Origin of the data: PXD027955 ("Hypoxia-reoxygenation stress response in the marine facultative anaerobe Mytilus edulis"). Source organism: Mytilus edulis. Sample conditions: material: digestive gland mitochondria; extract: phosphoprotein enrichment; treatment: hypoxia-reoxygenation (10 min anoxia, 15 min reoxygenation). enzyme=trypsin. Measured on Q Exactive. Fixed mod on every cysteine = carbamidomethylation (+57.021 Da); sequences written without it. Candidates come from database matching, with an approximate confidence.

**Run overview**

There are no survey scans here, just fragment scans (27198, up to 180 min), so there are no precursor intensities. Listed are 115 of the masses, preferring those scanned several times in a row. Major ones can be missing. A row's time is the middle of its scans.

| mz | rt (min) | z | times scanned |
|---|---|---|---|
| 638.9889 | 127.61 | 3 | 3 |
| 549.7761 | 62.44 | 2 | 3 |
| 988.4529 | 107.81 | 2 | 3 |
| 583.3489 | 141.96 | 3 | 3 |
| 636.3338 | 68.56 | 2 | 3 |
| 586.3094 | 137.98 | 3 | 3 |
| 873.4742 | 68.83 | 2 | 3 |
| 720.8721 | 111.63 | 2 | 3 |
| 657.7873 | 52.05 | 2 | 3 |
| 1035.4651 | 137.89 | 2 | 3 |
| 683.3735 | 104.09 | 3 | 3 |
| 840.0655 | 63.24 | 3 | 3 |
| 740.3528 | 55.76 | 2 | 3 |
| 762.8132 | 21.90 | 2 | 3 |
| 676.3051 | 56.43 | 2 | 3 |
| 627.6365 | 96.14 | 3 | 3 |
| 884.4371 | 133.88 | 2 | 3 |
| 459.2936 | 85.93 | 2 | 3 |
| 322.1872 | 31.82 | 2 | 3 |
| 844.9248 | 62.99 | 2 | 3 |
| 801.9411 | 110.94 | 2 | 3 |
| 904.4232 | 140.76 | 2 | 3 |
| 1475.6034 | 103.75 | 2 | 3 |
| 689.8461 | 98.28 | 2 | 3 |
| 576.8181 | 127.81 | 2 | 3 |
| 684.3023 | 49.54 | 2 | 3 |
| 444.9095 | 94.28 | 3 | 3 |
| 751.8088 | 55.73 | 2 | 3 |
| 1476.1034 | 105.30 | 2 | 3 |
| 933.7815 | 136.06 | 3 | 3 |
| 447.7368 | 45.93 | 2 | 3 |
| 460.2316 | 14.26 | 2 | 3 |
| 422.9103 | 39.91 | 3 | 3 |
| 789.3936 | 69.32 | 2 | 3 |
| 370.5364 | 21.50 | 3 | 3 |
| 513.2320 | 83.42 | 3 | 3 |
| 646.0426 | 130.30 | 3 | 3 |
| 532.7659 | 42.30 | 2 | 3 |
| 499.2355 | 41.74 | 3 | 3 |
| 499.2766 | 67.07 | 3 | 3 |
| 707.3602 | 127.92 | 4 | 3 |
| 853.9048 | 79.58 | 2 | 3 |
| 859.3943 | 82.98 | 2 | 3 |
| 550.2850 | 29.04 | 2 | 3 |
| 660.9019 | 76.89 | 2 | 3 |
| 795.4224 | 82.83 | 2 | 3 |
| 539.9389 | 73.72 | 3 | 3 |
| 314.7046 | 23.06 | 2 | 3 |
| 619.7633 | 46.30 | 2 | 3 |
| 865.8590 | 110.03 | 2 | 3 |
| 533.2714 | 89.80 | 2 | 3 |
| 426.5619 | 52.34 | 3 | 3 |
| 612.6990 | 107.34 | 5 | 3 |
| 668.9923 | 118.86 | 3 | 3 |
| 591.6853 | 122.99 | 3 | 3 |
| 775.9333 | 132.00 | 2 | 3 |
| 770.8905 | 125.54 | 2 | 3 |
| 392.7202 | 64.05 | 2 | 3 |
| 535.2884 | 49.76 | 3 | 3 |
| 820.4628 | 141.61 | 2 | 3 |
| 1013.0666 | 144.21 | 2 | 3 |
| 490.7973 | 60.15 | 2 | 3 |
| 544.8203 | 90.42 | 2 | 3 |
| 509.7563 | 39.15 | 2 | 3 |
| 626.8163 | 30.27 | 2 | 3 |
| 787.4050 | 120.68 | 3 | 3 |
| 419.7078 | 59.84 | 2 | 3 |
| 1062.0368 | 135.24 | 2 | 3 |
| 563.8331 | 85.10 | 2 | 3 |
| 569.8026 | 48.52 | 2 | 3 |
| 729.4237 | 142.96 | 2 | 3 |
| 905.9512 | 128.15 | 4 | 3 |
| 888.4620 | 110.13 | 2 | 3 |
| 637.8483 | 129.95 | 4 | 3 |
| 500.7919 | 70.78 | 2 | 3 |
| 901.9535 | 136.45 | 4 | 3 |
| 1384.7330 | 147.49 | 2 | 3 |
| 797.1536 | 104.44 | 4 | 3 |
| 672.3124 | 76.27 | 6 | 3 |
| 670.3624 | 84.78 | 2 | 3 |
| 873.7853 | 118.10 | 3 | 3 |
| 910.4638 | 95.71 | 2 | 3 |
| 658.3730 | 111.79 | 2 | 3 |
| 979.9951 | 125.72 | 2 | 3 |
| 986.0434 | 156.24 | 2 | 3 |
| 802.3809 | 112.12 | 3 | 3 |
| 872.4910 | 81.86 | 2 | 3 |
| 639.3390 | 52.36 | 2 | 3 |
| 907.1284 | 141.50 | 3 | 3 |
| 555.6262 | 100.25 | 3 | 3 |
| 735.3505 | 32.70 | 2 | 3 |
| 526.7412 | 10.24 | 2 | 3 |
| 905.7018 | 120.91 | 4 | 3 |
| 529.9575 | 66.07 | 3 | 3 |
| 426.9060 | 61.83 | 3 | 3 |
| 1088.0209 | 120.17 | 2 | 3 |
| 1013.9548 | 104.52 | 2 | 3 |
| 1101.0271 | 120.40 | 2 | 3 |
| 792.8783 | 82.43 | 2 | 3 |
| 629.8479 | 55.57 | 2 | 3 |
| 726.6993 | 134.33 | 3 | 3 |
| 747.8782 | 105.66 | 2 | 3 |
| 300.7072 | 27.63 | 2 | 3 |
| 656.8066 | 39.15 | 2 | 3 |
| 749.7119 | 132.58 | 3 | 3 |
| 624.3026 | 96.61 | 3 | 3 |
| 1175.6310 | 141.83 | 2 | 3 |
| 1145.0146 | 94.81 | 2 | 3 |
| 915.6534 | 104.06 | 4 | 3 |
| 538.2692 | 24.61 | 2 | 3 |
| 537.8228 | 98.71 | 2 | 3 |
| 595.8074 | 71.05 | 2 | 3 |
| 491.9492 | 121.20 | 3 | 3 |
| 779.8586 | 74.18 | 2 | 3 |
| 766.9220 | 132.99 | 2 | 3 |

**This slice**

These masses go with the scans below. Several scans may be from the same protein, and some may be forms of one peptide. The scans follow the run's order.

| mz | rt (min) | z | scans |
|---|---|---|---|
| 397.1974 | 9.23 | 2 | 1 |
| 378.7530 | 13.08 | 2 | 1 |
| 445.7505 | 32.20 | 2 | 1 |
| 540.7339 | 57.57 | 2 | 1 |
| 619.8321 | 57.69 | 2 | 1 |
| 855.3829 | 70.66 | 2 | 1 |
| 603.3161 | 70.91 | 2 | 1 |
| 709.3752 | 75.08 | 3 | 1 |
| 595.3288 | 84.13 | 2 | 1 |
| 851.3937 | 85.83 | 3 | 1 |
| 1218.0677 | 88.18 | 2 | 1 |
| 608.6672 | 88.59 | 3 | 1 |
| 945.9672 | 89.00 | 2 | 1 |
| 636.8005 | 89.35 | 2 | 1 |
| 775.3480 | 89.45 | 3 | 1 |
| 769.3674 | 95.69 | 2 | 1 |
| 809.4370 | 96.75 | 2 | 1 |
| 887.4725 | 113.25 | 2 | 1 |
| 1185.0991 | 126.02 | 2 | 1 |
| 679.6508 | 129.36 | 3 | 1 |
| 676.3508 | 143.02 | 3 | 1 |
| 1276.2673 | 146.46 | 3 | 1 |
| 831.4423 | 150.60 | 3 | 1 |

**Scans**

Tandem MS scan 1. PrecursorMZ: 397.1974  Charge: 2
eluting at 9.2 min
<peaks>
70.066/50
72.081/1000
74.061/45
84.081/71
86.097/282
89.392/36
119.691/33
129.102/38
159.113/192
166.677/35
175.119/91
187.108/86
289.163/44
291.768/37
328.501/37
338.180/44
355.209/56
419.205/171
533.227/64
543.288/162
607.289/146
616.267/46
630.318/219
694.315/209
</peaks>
Match: VSSTPM(ox)R
Conf.: very strong
Source protein: VWFA domain-containing protein (MEDL_41568, A0A8S3T3Z8)
Annotated peaks: immonium P at 70.066 | immonium V at 72.081 | immonium T at 74.061 | a2 at 159.113 | y1 at 175.119 | b2 at 187.108 | y3-CH4SO at 355.209 | y3 at 419.205 | y5-CH4SO at 543.288 | y5 at 607.289 | y6-CH4SO at 630.318 | y6 at 694.315

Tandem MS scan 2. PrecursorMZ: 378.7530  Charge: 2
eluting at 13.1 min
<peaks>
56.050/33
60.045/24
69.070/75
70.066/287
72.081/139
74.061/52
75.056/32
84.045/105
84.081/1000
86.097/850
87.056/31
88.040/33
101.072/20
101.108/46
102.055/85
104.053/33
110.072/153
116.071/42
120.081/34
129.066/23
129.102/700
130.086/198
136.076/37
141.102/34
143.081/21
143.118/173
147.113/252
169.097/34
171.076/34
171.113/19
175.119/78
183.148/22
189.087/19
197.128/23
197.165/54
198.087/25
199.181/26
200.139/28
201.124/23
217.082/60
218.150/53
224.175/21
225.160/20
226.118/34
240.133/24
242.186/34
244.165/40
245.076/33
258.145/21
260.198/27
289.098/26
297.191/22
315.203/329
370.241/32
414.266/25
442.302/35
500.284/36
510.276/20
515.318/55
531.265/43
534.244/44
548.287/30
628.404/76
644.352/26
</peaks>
Match: KLTVPAK
Conf.: strong
Source protein: Uncharacterized protein (MEDL_42657, A0A8S3TE52)
Annotated peaks: immonium P at 70.066 | immonium V at 72.081 | immonium T at 74.061 | immonium K-NH3 at 84.081 | immonium L/I at 86.097 | a1 at 101.108 | y1-H2O at 129.102 | y1-NH3 at 130.086 | int(PA-CO) at 141.102 | y1 at 147.113 | int(PA) at 169.097 | int(VP) at 197.128 | y2-H2O at 200.139 | y2-NH3 at 201.124 | y2 at 218.150 | b2-H2O at 224.175 | b2-NH3 at 225.160 | b2 at 242.186 | y3-H2O at 297.191 | y3 at 315.203 | p-NH3²⁺ at 370.241 | b4 at 442.302 | y5 at 515.318 | y6 at 628.404

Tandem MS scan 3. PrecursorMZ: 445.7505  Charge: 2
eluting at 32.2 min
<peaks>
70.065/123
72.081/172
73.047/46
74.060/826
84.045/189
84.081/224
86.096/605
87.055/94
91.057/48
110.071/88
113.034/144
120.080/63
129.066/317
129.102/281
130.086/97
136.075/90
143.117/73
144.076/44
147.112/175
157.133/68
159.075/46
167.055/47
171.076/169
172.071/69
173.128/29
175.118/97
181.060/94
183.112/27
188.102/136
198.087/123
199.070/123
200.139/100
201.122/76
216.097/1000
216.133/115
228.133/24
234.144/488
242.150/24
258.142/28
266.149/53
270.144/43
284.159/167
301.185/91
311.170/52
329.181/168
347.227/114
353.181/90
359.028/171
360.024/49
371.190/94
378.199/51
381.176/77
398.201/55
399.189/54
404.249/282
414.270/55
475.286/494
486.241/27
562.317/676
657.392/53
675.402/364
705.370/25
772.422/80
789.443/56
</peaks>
Match: TNLSAGLSK
Conf.: very strong
Source protein: VWFA domain-containing protein (MEDL_41568, A0A8S3T3Z8)
Annotated peaks: a1 at 74.060 | immonium K-NH3 at 84.081 | immonium L/I at 86.096 | immonium N at 87.055 | int(AG) at 129.066 | y1-H2O at 129.102 | y1-NH3 at 130.086 | y1 at 147.112 | int(SA) at 159.075 | int(LS-CO) at 173.128 | int(LS-H2O) at 183.112 | a2 at 188.102 | b2-H2O at 198.087 | b2-NH3 at 199.070 | int(NL-CO) at 200.139 | int(LS) at 201.122 | b2 at 216.097 | y2-H2O at 216.133 | int(NL) at 228.133 | y2 at 234.144 | int(AGL) at 242.150 | int(GLS) at 258.142 | a3 at 301.185 | b3-H2O at 311.170 | b3 at 329.181 | y3 at 347.227 | b4-H2O at 398.201 | b4-NH3 at 399.189 | y4 at 404.249 | y5 at 475.286 | y6 at 562.317 | y7-H2O at 657.392 | y7 at 675.402 | y8-NH3 at 772.422 | y8 at 789.443

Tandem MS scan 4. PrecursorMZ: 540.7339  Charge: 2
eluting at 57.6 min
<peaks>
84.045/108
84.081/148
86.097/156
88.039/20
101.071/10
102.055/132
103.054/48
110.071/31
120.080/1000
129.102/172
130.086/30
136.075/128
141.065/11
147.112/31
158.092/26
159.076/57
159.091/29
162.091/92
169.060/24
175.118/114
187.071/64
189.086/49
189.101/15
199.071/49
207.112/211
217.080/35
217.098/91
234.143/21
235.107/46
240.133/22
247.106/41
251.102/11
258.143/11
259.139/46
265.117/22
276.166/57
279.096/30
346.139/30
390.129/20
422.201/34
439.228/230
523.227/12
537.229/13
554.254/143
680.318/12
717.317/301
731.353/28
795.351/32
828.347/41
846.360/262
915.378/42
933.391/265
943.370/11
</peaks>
Match: FSEYDYTR
Conf.: very strong
Source protein: EF-hand domain-containing protein (MEDL_43523, A0A8S3TB68)
Annotated peaks: immonium E-H2O at 84.045 | immonium D at 88.039 | immonium E at 102.055 | immonium F at 120.080 | immonium Y at 136.075 | y1-NH3 at 158.092 | y1 at 175.118 | int(SE-CO) at 189.086 | int(SE-H2O) at 199.071 | a2 at 207.112 | int(SE) at 217.080 | b2-H2O at 217.098 | b2 at 235.107 | int(YT-H2O) at 247.106 | int(YD-CO) at 251.102 | y2-NH3 at 259.139 | int(YT) at 265.117 | y2 at 276.166 | int(YD) at 279.096 | b3-H2O at 346.139 | y3-NH3 at 422.201 | y3 at 439.228 | y4-NH3 at 537.229 | y4 at 554.254 | y5 at 717.317 | y6-H2O at 828.347 | y6 at 846.360 | y7-H2O at 915.378 | y7 at 933.391

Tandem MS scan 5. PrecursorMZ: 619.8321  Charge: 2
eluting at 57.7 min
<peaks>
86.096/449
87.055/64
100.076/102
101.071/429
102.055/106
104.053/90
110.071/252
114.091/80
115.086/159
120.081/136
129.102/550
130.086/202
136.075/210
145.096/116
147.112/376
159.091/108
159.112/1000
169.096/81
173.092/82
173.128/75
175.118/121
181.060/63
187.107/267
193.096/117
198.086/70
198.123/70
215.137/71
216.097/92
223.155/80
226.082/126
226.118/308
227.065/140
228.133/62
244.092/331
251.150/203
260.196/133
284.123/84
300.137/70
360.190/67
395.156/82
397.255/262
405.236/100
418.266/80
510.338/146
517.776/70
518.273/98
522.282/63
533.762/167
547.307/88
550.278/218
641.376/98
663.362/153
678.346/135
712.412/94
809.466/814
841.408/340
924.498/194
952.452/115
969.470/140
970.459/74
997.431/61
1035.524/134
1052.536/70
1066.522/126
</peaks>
Match: SVQDPAMLHLK
Conf.: very strong
Source protein: TLN (MEDL_3170, A0A8S3PVA1)
Annotated peaks: immonium L/I at 86.096 | immonium Q at 101.071 | immonium M at 104.053 | immonium H at 110.071 | y1-H2O at 129.102 | y1-NH3 at 130.086 | y1 at 147.112 | a2 at 159.112 | b2-H2O at 169.096 | b2 at 187.107 | int(QD-CO) at 216.097 | int(LH-CO) at 223.155 | int(VQ) at 228.133 | int(QD) at 244.092 | int(LH) at 251.150 | y2 at 260.196 | int(DPA) at 284.123 | int(PAM) at 300.137 | y3 at 397.255 | y7²⁺ at 405.236 | y4 at 510.338 | y9-H2O²⁺ at 517.776 | int(PAMLH) at 550.278 | y5 at 641.376 | int(PAMLHL) at 663.362 | y6 at 712.412 | y7 at 809.466 | y8 at 924.498 | y9-NH3 at 1035.524
Probable co-eluting peptide: ATPQYMEASLK, charge 2, m/z 619.81; its peaks: b2 at 173.092 | y4 at 418.266 | y5 at 547.307 | y6 at 678.346 | y7 at 841.408 | y8 at 969.470 | y9 at 1066.522

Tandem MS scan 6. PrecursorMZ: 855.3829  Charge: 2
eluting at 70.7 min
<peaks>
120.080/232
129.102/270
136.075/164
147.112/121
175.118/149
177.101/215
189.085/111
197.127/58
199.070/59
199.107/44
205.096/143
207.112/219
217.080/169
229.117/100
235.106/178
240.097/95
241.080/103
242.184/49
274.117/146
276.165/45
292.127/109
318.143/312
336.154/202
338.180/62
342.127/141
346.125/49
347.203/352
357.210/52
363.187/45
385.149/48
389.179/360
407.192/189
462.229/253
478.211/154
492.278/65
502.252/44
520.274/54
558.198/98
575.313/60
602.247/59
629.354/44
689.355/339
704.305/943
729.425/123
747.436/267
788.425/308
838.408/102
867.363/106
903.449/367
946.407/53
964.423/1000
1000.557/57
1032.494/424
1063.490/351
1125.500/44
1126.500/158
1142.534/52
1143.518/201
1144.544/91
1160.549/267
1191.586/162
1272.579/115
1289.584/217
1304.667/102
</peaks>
Match: GFSEEQEDVNIDATR
Conf.: very strong
Source protein: TLN (MEDL_3170, A0A8S3PVA1)
Annotated peaks: immonium F at 120.080 | y1 at 175.118 | a2 at 177.101 | b2 at 205.096 | b3-H2O at 274.117 | y2 at 276.165 | b3 at 292.127 | int(SEE) at 346.125 | y3 at 347.203 | y4 at 462.229 | y5 at 575.313 | y6 at 689.355 | y7 at 788.425 | y8 at 903.449 | y9 at 1032.494 | y10-H2O at 1142.534 | y10-NH3 at 1143.518 | y10 at 1160.549 | y11-NH3 at 1272.579 | y11 at 1289.584
Probable co-eluting peptide: AYTALKVPYPEDSEK, charge 2, m/z 855.93; its peaks: y1 at 147.112 | b2 at 235.106 | b3 at 336.154 | y3 at 363.187 | b4 at 407.192 | y4 at 478.211 | b5 at 520.274 | y6 at 704.305 | b7 at 747.436 | y8 at 964.423 | y9 at 1063.490 | y10 at 1191.586 | y11 at 1304.667

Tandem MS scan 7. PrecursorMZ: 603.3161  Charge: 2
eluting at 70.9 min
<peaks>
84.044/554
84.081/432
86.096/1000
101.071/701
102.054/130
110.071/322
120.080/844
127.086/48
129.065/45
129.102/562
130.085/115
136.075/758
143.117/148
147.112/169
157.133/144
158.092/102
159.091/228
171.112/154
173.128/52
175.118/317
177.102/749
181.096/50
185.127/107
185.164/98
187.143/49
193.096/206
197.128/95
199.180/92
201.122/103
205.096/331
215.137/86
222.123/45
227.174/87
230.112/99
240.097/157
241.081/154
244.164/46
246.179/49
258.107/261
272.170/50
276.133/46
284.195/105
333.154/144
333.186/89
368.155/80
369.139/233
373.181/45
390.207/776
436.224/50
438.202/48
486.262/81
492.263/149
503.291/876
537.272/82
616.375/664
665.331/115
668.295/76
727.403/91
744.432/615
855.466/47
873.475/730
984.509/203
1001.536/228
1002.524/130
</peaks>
Match: GFQEQIIGSAR
Conf.: very strong
Source protein: TLN (MEDL_3170, A0A8S3PVA1)
Annotated peaks: immonium E-H2O at 84.044 | immonium L/I at 86.096 | immonium Q at 101.071 | immonium E at 102.054 | immonium F at 120.080 | int(IG-CO) at 143.117 | y1-NH3 at 158.092 | int(IG) at 171.112 | y1 at 175.118 | a2 at 177.102 | int(II-CO) at 199.180 | b2 at 205.096 | int(II) at 227.174 | int(QE-CO) at 230.112 | int(QE-H2O) at 240.097 | int(QE) at 258.107 | int(FQ) at 276.133 | int(IIG) at 284.195 | b3 at 333.154 | y3 at 333.186 | y4-NH3 at 373.181 | y4 at 390.207 | y5-NH3 at 486.262 | y9-H2O²⁺ at 492.263 | y5 at 503.291 | y6 at 616.375 | y7-NH3 at 727.403 | y7 at 744.432 | y8-H2O at 855.466 | y8 at 873.475 | y9-NH3 at 984.509 | y9 at 1001.536

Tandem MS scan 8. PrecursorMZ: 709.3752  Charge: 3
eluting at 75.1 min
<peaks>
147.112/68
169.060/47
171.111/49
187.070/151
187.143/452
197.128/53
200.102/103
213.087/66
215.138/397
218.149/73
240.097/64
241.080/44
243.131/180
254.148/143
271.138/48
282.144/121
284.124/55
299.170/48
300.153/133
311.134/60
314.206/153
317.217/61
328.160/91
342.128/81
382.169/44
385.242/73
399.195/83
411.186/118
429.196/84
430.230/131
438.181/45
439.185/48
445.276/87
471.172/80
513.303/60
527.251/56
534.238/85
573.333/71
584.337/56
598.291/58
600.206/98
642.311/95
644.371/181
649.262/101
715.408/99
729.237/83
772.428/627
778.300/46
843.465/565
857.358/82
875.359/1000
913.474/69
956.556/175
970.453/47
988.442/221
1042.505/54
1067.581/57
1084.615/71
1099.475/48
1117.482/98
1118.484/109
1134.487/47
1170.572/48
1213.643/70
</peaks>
Match: TLVAGAASNQEQLAGAAQQAVK
Conf.: very strong
Source protein: TLN (MEDL_3170, A0A8S3PVA1)
Annotated peaks: y1 at 147.112 | int(VA) at 171.111 | a2 at 187.143 | b2-H2O at 197.128 | int(AQ) at 200.102 | b2 at 215.138 | int(AAQ) at 271.138 | int(QAV) at 299.170 | b3 at 314.206 | y3 at 317.217 | int(AQQ) at 328.160 | b4 at 385.242 | int(AAQQ) at 399.195 | y4 at 445.276 | b6 at 513.303 | y5 at 573.333 | b7 at 584.337 | y6 at 644.371 | y7 at 715.408 | y8 at 772.428 | y9 at 843.465 | b10 at 913.474 | y10 at 956.556 | b11 at 1042.505 | y11-NH3 at 1067.581 | y11 at 1084.615 | b12 at 1170.572 | y12 at 1213.643
Probable co-eluting peptide: EGLELPEDEEEK, charge 2, m/z 708.82; its peaks: b2 at 187.070 | b3 at 300.153 | b4 at 429.196 | y4 at 534.238 | y5 at 649.262 | y7 at 875.359 | y8 at 988.442 | y9 at 1117.482

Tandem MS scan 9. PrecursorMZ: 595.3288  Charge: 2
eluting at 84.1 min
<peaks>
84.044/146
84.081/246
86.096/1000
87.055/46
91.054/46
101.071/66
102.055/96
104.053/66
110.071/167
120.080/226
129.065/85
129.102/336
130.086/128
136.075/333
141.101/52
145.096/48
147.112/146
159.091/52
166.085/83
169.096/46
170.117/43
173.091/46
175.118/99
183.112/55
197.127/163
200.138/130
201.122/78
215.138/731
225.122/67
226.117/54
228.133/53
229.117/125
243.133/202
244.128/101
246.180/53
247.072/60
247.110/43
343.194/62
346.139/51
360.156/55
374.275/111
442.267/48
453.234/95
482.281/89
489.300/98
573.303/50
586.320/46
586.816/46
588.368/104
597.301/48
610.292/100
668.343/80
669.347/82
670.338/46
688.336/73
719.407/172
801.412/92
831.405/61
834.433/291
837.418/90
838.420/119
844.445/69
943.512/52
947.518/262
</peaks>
Match: EILDMVDKVK
Conf.: very strong
Source protein: TLN (MEDL_3170, A0A8S3PVA1)
Annotated peaks: immonium E-H2O at 84.044 | immonium K-NH3 at 84.081 | immonium L/I at 86.096 | a1 at 102.055 | immonium M at 104.053 | y1-H2O at 129.102 | y1-NH3 at 130.086 | y1 at 147.112 | int(LD-CO) at 201.122 | a2 at 215.138 | b2-H2O at 225.122 | int(LD) at 229.117 | b2 at 243.133 | int(DK) at 244.128 | y2 at 246.180 | int(DM) at 247.072 | int(VDK) at 343.194 | int(DMV) at 346.139 | int(LDM) at 360.156 | y3 at 374.275 | int(VDKV) at 442.267 | b4-H2O at 453.234 | y4 at 489.300 | p-H2O²⁺ at 586.320 | p-NH3²⁺ at 586.816 | y5 at 588.368 | y6 at 719.407 | y7 at 834.433 | y8 at 947.518

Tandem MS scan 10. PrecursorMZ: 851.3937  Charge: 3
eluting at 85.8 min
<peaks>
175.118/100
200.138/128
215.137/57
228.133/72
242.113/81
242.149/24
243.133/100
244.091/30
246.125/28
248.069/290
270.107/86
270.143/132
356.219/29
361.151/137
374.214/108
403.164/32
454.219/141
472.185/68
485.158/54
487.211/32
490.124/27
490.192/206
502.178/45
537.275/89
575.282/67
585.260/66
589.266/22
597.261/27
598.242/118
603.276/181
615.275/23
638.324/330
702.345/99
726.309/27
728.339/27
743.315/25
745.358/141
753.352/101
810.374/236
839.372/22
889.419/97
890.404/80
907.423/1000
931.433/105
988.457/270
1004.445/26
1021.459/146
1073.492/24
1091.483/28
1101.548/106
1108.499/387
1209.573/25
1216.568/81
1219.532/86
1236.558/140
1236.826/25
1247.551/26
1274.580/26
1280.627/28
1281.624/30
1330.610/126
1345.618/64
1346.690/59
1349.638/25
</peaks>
Match: SCIELVQDSGNLQSNPGDTYAQR
Conf.: very strong
Source protein: TLN (MEDL_3170, A0A8S3PVA1)
Annotated peaks: y1 at 175.118 | int(VQ-CO) at 200.138 | int(IE-CO) at 215.137 | int(VQ) at 228.133 | int(LQ) at 242.149 | int(IE) at 243.133 | int(QD) at 244.091 | b2 at 248.069 | int(PGD) at 270.107 | int(IEL) at 356.219 | b3 at 361.151 | y3 at 374.214 | int(CIE) at 403.164 | y8²⁺ at 454.219 | b4-H2O at 472.185 | b4 at 490.192 | y4 at 537.275 | a5 at 575.282 | b5-H2O at 585.260 | b5 at 603.276 | y5 at 638.324 | b6 at 702.345 | y6 at 753.352 | y7 at 810.374 | y8-H2O at 889.419 | y8-NH3 at 890.404 | y8 at 907.423 | y9-NH3 at 1004.445 | y9 at 1021.459 | y10-NH3 at 1091.483 | y10 at 1108.499 | y11-NH3 at 1219.532 | y11 at 1236.558 | y12 at 1349.638

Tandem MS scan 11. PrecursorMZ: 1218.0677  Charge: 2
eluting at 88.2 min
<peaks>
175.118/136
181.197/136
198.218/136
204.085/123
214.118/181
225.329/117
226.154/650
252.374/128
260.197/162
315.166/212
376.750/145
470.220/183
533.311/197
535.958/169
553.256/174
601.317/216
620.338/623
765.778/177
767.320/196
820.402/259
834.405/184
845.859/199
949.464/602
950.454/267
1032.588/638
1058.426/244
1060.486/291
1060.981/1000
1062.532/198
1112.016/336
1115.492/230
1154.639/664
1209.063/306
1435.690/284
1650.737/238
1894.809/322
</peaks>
Match: VNTPKDEDTDEQIEAESSWLK with an M+1 precursor
Conf.: very strong
Source protein: VWFA domain-containing protein (MEDL_41568, A0A8S3T3Z8)
Annotated peaks: b2 at 214.118 | y2 at 260.197 | b3 at 315.166 | y4 at 533.311 | y5 at 620.338 | y8 at 949.464 | y18²⁺ at 1060.486 | y18²⁺ isotope at 1060.981 | y9 at 1062.532 | b10 at 1115.492 | p-NH3²⁺ at 1209.063 | y14 at 1650.737 | y16 at 1894.809

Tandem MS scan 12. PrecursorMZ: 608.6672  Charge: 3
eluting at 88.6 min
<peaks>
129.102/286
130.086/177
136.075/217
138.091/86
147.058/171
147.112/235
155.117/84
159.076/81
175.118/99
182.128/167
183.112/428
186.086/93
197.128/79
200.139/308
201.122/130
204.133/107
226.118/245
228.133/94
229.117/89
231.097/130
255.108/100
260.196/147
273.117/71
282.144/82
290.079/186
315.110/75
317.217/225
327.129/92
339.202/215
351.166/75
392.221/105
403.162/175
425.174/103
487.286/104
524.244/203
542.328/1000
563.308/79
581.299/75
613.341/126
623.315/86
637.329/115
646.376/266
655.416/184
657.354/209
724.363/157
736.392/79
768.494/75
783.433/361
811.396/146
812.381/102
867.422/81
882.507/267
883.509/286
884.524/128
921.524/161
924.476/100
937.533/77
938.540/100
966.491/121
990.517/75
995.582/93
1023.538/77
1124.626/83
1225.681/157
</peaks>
Match: QVANSVTEIVHSAEVIK
Conf.: very strong
Source protein: TLN (MEDL_3170, A0A8S3PVA1)
Annotated peaks: y1-H2O at 129.102 | y1-NH3 at 130.086 | y1 at 147.112 | int(SA) at 159.076 | int(VT-H2O) at 183.112 | int(AN) at 186.086 | a2 at 200.139 | int(VT) at 201.122 | b2 at 228.133 | int(EV) at 229.117 | int(TE) at 231.097 | int(ANS-H2O) at 255.108 | y2 at 260.196 | int(ANS) at 273.117 | b3-NH3 at 282.144 | y7²⁺ at 392.221 | int(HSAE) at 425.174 | b6-H2O at 581.299 | y11²⁺ at 613.341 | y6 at 646.376 | b14-H2O²⁺ at 724.363 | y7 at 783.433 | b8-H2O at 811.396 | b8-NH3 at 812.381 | y8 at 882.507 | y8 isotope at 883.509 | b9-H2O at 924.476 | y9 at 995.582 | b10-H2O at 1023.538 | y10 at 1124.626 | y11 at 1225.681

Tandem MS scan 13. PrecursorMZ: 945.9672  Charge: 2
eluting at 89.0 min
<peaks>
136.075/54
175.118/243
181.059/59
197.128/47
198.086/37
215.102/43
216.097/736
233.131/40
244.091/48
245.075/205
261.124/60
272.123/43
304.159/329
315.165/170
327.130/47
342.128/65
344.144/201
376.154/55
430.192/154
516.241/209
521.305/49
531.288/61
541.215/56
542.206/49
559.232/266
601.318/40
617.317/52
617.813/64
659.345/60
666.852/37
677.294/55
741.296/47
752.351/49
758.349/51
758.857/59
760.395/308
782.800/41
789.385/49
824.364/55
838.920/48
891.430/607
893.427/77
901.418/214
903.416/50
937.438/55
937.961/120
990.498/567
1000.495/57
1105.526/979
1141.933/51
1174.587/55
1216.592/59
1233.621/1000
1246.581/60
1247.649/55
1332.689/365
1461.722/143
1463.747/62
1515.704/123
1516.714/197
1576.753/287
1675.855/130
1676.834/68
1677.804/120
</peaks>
Match: SQVDEVKDVMTQNIER
Conf.: very strong
Source protein: Vesicle-associated membrane protein 7 (MEDL_2442, A0A8S3PT60)
Annotated peaks: y1 at 175.118 | b2-H2O at 198.086 | int(VD) at 215.102 | b2 at 216.097 | int(DE) at 245.075 | y2 at 304.159 | b3 at 315.165 | int(VDE) at 344.144 | b4 at 430.192 | y4 at 531.288 | b5-H2O at 541.215 | b5-NH3 at 542.206 | b5 at 559.232 | y10²⁺ at 617.317 | y10²⁺ isotope at 617.813 | y5 at 659.345 | y11²⁺ at 666.852 | y6 at 760.395 | y7 at 891.430 | y15-H2O²⁺ at 893.427 | b8 at 901.418 | p-NH3²⁺ at 937.438 | y8 at 990.498 | b9 at 1000.495 | y9 at 1105.526 | y10-NH3 at 1216.592 | y10 at 1233.621 | y11 at 1332.689 | y12 at 1461.722 | y13 at 1576.753
Probable co-eluting peptide: M(ox)LDPEDMVNSVKPDER, charge 2, m/z 945.93; its peaks: b2 at 261.124 | b3 at 376.154 | y4 at 516.241 | y10 at 1174.587 | y13 at 1515.704

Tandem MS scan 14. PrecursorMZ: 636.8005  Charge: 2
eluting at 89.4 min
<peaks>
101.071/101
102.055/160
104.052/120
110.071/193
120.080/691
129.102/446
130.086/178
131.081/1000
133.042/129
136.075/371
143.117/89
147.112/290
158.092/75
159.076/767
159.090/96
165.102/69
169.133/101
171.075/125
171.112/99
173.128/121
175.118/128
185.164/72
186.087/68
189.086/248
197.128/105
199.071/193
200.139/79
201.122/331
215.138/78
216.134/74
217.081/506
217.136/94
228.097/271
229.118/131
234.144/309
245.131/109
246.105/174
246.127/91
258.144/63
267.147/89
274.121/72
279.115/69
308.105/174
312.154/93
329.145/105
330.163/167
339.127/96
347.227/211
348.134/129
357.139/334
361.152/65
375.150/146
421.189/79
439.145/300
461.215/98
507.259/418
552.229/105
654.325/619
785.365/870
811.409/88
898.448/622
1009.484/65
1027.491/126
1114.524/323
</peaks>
Match: SASEIMFCLSK
Conf.: very strong
Source protein: VWFA domain-containing protein (MEDL_41568, A0A8S3T3Z8)
Annotated peaks: immonium E at 102.055 | immonium M at 104.052 | immonium F at 120.080 | y1-H2O at 129.102 | y1-NH3 at 130.086 | a2 at 131.081 | immonium C(cam) at 133.042 | y1 at 147.112 | b2 at 159.076 | int(LS-CO) at 173.128 | int(SE-CO) at 189.086 | int(SE-H2O) at 199.071 | int(LS) at 201.122 | y2-H2O at 216.134 | int(SE) at 217.081 | int(IM-CO) at 217.136 | b3-H2O at 228.097 | y2 at 234.144 | int(IM) at 245.131 | b3 at 246.105 | int(CL-CO) at 246.127 | int(CL) at 274.121 | int(MF) at 279.115 | int(FC) at 308.105 | int(SEI-H2O) at 312.154 | int(SEI) at 330.163 | y3 at 347.227 | b4-H2O at 357.139 | int(CLS) at 361.152 | b4 at 375.150 | int(FCL) at 421.189 | int(MFC) at 439.145 | y4 at 507.259 | int(IMFC) at 552.229 | y5 at 654.325 | y6 at 785.365 | y7 at 898.448 | y8-H2O at 1009.484 | y8 at 1027.491 | y9 at 1114.524

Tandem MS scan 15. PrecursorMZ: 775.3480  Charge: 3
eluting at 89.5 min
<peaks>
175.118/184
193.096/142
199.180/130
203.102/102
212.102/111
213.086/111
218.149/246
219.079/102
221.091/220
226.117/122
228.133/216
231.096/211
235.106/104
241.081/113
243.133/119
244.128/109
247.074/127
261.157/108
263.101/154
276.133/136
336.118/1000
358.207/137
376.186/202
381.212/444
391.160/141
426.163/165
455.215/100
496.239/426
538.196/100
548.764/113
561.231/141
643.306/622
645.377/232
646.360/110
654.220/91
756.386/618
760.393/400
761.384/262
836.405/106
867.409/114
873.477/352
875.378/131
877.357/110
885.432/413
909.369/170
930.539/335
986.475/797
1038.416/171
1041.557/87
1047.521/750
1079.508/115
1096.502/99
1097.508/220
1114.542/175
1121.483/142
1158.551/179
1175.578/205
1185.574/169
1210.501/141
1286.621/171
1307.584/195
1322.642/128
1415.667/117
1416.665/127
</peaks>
Match: YGDMADKQETAQTEIFDYAK
Conf.: very strong
Source protein: VWFA domain-containing protein (MEDL_41568, A0A8S3T3Z8)
Annotated peaks: a2 at 193.096 | int(ET-CO) at 203.102 | int(ET-H2O) at 213.086 | y2 at 218.149 | int(DM-CO) at 219.079 | b2 at 221.091 | int(ET) at 231.096 | int(YA) at 235.106 | int(EI) at 243.133 | int(DK) at 244.128 | int(DM) at 247.074 | int(IF) at 261.157 | int(FD) at 263.101 | b3 at 336.118 | int(IFD) at 376.186 | y3 at 381.212 | b7²⁺ at 391.160 | int(FDY) at 426.163 | y4 at 496.239 | b5 at 538.196 | y9-H2O²⁺ at 548.764 | b10-H2O²⁺ at 561.231 | y5 at 643.306 | y6 at 756.386 | y14²⁺ at 836.405 | y7 at 885.432 | b8 at 909.369 | y8 at 986.475 | b9 at 1038.416 | y9-NH3 at 1097.508 | y9 at 1114.542 | y10 at 1185.574 | b11 at 1210.501 | y11 at 1286.621 | y12 at 1415.667 | y12 isotope at 1416.665

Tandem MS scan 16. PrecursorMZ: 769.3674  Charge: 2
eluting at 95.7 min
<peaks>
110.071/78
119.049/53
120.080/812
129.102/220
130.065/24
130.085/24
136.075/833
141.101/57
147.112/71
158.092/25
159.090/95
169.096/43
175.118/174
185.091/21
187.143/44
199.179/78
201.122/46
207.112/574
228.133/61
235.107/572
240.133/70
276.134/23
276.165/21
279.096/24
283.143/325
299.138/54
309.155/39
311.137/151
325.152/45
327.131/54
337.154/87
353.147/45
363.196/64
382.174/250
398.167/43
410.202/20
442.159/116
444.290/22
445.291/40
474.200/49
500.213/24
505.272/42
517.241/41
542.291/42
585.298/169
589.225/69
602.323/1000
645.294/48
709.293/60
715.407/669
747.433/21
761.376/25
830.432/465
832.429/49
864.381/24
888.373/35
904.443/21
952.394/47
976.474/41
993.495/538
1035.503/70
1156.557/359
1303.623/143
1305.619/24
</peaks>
Match: AYFYYDIPAASTR
Conf.: very strong
Source protein: VWFA domain-containing protein (MEDL_41568, A0A8S3T3Z8)
Annotated peaks: immonium F at 120.080 | immonium Y at 136.075 | int(PA-CO) at 141.101 | y1-NH3 at 158.092 | int(PA) at 169.096 | y1 at 175.118 | a2 at 207.112 | b2 at 235.107 | int(PAA) at 240.133 | y2 at 276.165 | int(YD) at 279.096 | int(YF-CO) at 283.143 | int(YY-CO) at 299.138 | int(YF) at 311.137 | int(YY) at 327.131 | y3 at 363.196 | b3 at 382.174 | int(YYD) at 442.159 | int(YFY) at 474.200 | y5 at 505.272 | y6-NH3 at 585.298 | int(FYYD) at 589.225 | y6 at 602.323 | y7 at 715.407 | y8 at 830.432 | y9-NH3 at 976.474 | y9 at 993.495 | y10 at 1156.557 | y11 at 1303.623

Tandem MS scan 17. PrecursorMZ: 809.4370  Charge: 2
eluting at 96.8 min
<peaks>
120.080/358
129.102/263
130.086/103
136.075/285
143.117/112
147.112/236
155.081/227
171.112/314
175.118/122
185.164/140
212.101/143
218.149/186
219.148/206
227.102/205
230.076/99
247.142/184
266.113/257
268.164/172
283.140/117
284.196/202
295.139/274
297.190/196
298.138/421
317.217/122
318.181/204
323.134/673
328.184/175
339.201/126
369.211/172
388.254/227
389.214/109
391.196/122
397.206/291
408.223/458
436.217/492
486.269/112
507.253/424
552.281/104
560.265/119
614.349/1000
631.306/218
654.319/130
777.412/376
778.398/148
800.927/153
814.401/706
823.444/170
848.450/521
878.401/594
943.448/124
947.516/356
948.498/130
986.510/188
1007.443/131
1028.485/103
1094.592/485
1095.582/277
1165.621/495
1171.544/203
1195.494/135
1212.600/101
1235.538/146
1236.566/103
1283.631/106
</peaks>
Match: QGPGLAFVAYPEAVAK
Conf.: very strong
Source protein: Uncharacterized protein (MEDL_42657, A0A8S3TE52)
Annotated peaks: immonium F at 120.080 | y1-H2O at 129.102 | y1-NH3 at 130.086 | immonium Y at 136.075 | int(GL-CO) at 143.117 | y1 at 147.112 | int(GP) at 155.081 | int(GL) at 171.112 | int(GPG) at 212.101 | y2 at 218.149 | int(FV-CO) at 219.148 | int(PE) at 227.102 | int(FV) at 247.142 | b3-NH3 at 266.113 | int(PGL) at 268.164 | b3 at 283.140 | int(PEA) at 298.138 | y3 at 317.217 | int(AFV) at 318.181 | b4-NH3 at 323.134 | int(PGLA) at 339.201 | y4 at 388.254 | int(GLAF) at 389.214 | int(PEAV) at 397.206 | b5-NH3 at 436.217 | int(PGLAF) at 486.269 | b6-NH3 at 507.253 | y6 at 614.349 | b7-NH3 at 654.319 | y7 at 777.412 | p-NH3²⁺ at 800.927 | b9-H2O at 823.444 | y8 at 848.450 | y9 at 947.516 | b10-H2O at 986.510 | y10 at 1094.592 | y11 at 1165.621 | b12-H2O at 1212.600 | b13-H2O at 1283.631

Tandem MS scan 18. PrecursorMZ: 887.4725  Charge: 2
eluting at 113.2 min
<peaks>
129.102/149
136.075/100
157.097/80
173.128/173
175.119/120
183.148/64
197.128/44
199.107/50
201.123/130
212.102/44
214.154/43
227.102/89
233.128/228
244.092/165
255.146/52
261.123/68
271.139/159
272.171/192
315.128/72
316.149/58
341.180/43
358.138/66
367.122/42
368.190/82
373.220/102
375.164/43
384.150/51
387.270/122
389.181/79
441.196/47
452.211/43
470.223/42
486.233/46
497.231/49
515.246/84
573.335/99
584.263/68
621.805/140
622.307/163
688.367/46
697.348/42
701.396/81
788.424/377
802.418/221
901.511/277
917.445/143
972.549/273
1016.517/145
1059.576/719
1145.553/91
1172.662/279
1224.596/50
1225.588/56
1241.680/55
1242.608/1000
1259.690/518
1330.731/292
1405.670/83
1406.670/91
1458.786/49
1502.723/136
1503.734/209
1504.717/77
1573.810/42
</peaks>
Match: SLDQASLSAISQSLTPR
Conf.: very strong
Source protein: TLN (MEDL_3170, A0A8S3PVA1)
Annotated peaks: a2 at 173.128 | y1 at 175.119 | int(TP) at 199.107 | b2 at 201.123 | int(DQ) at 244.092 | y2-NH3 at 255.146 | y2 at 272.171 | int(DQA) at 315.128 | b3 at 316.149 | y3 at 373.220 | b5-H2O at 497.231 | b5 at 515.246 | y5 at 573.335 | b6-H2O at 584.263 | b7-H2O at 697.348 | y6 at 701.396 | y7 at 788.424 | y8 at 901.511 | y9 at 972.549 | y10 at 1059.576 | y11 at 1172.662 | y12-H2O at 1241.680 | y12 at 1259.690 | y13 at 1330.731 | y14 at 1458.786 | y15 at 1573.810
Probable co-eluting peptide: GVNPYPEVDNWDVLR, charge 2, m/z 886.93; its peaks: b2 at 157.097 | b3 at 271.139 | b4 at 368.190 | y3 at 387.270 | y6 at 802.418 | y7 at 917.445 | y8 at 1016.517 | y9 at 1145.553 | y10 at 1242.608 | y11 at 1405.670 | y12 at 1502.723

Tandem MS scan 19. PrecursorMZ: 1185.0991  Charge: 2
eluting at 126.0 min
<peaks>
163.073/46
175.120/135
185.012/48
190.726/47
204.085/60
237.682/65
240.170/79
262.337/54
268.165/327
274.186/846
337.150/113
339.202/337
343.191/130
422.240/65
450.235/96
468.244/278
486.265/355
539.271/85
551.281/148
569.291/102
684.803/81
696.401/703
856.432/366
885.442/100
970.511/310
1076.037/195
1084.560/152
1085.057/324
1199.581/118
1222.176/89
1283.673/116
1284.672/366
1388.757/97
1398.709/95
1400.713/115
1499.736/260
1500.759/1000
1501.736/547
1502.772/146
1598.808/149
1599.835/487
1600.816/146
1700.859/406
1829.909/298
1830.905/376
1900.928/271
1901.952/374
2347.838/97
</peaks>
Match: EAPGLAETVTDSNILCPLPDVR with an M+2 precursor
Conf.: moderate
Could also be: EAPGLAETVTDSN(deam)ILCPLPDVR with an M+1 precursor - very weak
The 1 Da shift has two readings: isotope or deamidation.
Source protein: VWFA domain-containing protein (MEDL_41568, A0A8S3T3Z8)
Annotated peaks (top candidate): y1 at 175.120 | int(PGL) at 268.165 | y2 at 274.186 | b4-H2O at 337.150 | int(APGL) at 339.202 | b5-H2O at 450.235 | b5 at 468.244 | y4 at 486.265 | int(PGLAET) at 569.291 | y6 at 696.401 | y7 at 856.432 | y11 at 1283.673 | y11 isotope at 1284.672 | y12 at 1398.709 | y13 at 1499.736 | y14 at 1598.808

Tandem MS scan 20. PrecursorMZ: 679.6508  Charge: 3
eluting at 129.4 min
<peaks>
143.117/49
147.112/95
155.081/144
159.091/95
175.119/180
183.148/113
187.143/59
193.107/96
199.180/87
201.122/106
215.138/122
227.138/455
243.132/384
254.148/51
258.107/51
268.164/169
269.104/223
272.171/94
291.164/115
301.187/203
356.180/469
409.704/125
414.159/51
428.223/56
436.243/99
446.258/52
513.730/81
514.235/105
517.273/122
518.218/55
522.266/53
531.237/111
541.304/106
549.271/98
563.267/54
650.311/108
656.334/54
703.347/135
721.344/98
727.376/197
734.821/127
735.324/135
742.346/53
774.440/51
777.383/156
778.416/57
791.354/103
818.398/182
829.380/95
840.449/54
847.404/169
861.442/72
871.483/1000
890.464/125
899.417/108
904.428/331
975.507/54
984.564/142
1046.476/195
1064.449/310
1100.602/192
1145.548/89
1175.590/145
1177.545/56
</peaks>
Match: GQTCIADIICGGSWLNDR with an M+1 precursor
Conf.: strong
Source protein: EF-hand domain-containing protein (MEDL_43523, A0A8S3TB68)
Annotated peaks: immonium W at 159.091 | y1 at 175.119 | y4 at 517.273 | y5 at 703.347 | y7-H2O at 829.380 | y7 at 847.404 | y8 at 904.428 | y9 at 1064.449 | y10 at 1177.545

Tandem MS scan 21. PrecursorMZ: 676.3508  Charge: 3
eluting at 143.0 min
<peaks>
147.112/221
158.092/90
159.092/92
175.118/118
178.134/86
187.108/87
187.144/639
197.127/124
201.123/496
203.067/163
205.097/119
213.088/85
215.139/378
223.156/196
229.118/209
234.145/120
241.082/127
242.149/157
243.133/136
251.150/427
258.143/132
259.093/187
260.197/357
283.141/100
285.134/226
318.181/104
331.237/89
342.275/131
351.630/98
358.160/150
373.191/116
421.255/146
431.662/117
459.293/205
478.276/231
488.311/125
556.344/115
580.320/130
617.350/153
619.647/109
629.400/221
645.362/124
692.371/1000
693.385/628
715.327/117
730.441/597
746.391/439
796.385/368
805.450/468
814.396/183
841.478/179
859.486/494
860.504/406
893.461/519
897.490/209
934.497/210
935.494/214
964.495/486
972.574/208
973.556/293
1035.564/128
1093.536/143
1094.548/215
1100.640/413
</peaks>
Match: HIGIGVDLEEAFEEEVLK
Conf.: very strong
Source protein: VWFA domain-containing protein (MEDL_41568, A0A8S3T3Z8)
Annotated peaks: y1 at 147.112 | a2 at 223.156 | b2 at 251.150 | y2 at 260.197 | int(DLE) at 358.160 | b4 at 421.255 | b5 at 478.276 | y4 at 488.311 | y5 at 617.350 | b7 at 692.371 | y6 at 746.391 | b8 at 805.450 | y7 at 893.461 | b9 at 934.497 | b9 isotope at 935.494 | y8 at 964.495 | y9 at 1093.536

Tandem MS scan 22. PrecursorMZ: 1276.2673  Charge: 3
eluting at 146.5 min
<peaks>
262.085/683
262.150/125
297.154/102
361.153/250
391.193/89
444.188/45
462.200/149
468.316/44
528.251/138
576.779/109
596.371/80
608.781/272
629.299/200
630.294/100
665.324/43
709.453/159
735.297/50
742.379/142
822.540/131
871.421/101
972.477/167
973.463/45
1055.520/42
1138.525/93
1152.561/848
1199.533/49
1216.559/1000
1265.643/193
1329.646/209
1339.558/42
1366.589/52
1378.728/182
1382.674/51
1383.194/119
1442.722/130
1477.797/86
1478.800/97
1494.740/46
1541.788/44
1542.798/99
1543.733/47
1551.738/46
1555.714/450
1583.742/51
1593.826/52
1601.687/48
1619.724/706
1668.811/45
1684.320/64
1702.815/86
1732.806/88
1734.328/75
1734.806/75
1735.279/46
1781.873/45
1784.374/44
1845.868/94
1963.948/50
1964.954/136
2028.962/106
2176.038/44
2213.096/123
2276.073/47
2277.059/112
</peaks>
Match: NM(ox)VTSLDDGDFAGLVTFGENADVLLPM(ox)TEITHESR
Conf.: strong
Source protein: VWFA domain-containing protein (MEDL_41568, A0A8S3T3Z8)
Annotated peaks: b2 at 262.085 | y2 at 262.150 | b3-CH4SO at 297.154 | b3 at 361.153 | y3 at 391.193 | b4-H2O at 444.188 | b4 at 462.200 | y4 at 528.251 | y10²⁺ at 608.781 | y5 at 629.299 | y11²⁺ at 665.324 | y6 at 742.379 | y7 at 871.421 | y8 at 972.477 | y10-CH4SO at 1152.561 | y10-NH3 at 1199.533 | y10 at 1216.559 | y11-CH4SO at 1265.643 | y11 at 1329.646 | y12-CH4SO at 1378.728 | y12 at 1442.722 | y13-CH4SO at 1477.797 | y13-CH4SO isotope at 1478.800 | y13 at 1541.788 | y20 at 2276.073 | y20 isotope at 2277.059

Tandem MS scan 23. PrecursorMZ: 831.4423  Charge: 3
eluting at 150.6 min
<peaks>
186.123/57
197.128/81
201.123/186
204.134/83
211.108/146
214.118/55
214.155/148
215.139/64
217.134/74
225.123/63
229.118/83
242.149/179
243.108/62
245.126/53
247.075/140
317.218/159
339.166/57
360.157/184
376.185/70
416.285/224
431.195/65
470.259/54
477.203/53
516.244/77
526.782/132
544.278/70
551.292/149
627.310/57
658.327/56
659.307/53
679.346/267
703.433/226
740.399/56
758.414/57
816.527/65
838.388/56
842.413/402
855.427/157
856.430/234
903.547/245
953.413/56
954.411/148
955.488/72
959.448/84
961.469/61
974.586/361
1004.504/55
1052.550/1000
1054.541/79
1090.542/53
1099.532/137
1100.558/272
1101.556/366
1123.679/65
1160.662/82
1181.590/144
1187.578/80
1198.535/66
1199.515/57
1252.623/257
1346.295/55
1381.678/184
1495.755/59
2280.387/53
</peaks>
Match: QLSFGLDESLNQWASISTVVLGK
Conf.: strong
Source protein: VWFA domain-containing protein (MEDL_41568, A0A8S3T3Z8)
Annotated peaks: y2-H2O at 186.123 | y2 at 204.134 | a2 at 214.155 | b2-NH3 at 225.123 | b2 at 242.149 | y3 at 317.218 | y4 at 416.285 | b5-NH3 at 516.244 | y7 at 703.433 | y9 at 903.547 | b9-H2O at 959.448 | y10 at 974.586 | b10 at 1090.542 | y11 at 1160.662

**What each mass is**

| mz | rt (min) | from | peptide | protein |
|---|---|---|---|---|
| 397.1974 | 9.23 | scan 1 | VSSTPM(ox)R | VWFA domain-containing protein (A0A8S3T3Z8) |
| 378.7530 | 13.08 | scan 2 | KLTVPAK | Uncharacterized protein (A0A8S3TE52) |
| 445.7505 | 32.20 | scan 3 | TNLSAGLSK | VWFA domain-containing protein (A0A8S3T3Z8) |
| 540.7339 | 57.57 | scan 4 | FSEYDYTR | EF-hand domain-containing protein (A0A8S3TB68) |
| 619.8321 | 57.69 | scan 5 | SVQDPAMLHLK | TLN (A0A8S3PVA1) |
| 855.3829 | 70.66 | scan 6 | GFSEEQEDVNIDATR | TLN (A0A8S3PVA1) |
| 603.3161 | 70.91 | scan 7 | GFQEQIIGSAR | TLN (A0A8S3PVA1) |
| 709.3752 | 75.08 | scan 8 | TLVAGAASNQEQLAGAAQQAVK | TLN (A0A8S3PVA1) |
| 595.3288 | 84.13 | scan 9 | EILDMVDKVK | TLN (A0A8S3PVA1) |
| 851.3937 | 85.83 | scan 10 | SCIELVQDSGNLQSNPGDTYAQR | TLN (A0A8S3PVA1) |
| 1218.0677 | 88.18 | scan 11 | VNTPKDEDTDEQIEAESSWLK with an M+1 precursor | VWFA domain-containing protein (A0A8S3T3Z8) |
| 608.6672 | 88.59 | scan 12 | QVANSVTEIVHSAEVIK | TLN (A0A8S3PVA1) |
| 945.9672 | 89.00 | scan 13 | SQVDEVKDVMTQNIER | Vesicle-associated membrane protein 7 (A0A8S3PT60) |
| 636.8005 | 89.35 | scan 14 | SASEIMFCLSK | VWFA domain-containing protein (A0A8S3T3Z8) |
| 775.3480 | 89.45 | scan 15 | YGDMADKQETAQTEIFDYAK | VWFA domain-containing protein (A0A8S3T3Z8) |
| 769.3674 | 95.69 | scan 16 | AYFYYDIPAASTR | VWFA domain-containing protein (A0A8S3T3Z8) |
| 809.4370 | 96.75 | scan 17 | QGPGLAFVAYPEAVAK | Uncharacterized protein (A0A8S3TE52) |
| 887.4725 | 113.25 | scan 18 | SLDQASLSAISQSLTPR | TLN (A0A8S3PVA1) |
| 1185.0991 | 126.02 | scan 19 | EAPGLAETVTDSNILCPLPDVR with an M+2 precursor (uncertain) | VWFA domain-containing protein (A0A8S3T3Z8) |
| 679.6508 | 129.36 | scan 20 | GQTCIADIICGGSWLNDR with an M+1 precursor | EF-hand domain-containing protein (A0A8S3TB68) |
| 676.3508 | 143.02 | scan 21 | HIGIGVDLEEAFEEEVLK | VWFA domain-containing protein (A0A8S3T3Z8) |
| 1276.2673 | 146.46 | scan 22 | NM(ox)VTSLDDGDFAGLVTFGENADVLLPM(ox)TEITHESR | VWFA domain-containing protein (A0A8S3T3Z8) |
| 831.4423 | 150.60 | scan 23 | QLSFGLDESLNQWASISTVVLGK | VWFA domain-containing protein (A0A8S3T3Z8) |

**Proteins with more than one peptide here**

- Scans 1, 3, 11, 14, 15, 16, 19, 21, 22 and 23: 10 peptides of VWFA domain-containing protein (MEDL_41568, A0A8S3T3Z8). These scans cover residues 254-288, 307-315, 365-398, 474-504, 589-608, 621-641, 652-673 and 675-681 of its 717 residues.
- Scans 2 and 17: 2 peptides of Uncharacterized protein (MEDL_42657, A0A8S3TE52). These scans cover residues 310-325 and 520-526 of its 578 residues.
- Scans 4 and 20: 2 peptides of EF-hand domain-containing protein (MEDL_43523, A0A8S3TB68). These scans cover residues 55-72 and 102-109 of its 171 residues.
- Scans 5, 6, 7, 8, 9, 10, 12 and 18: 8 peptides of TLN (MEDL_3170, A0A8S3PVA1). These scans cover residues 59-75, 82-102, 310-332, 416-437, 489-499, 675-691 and 882-896 of its 944 residues.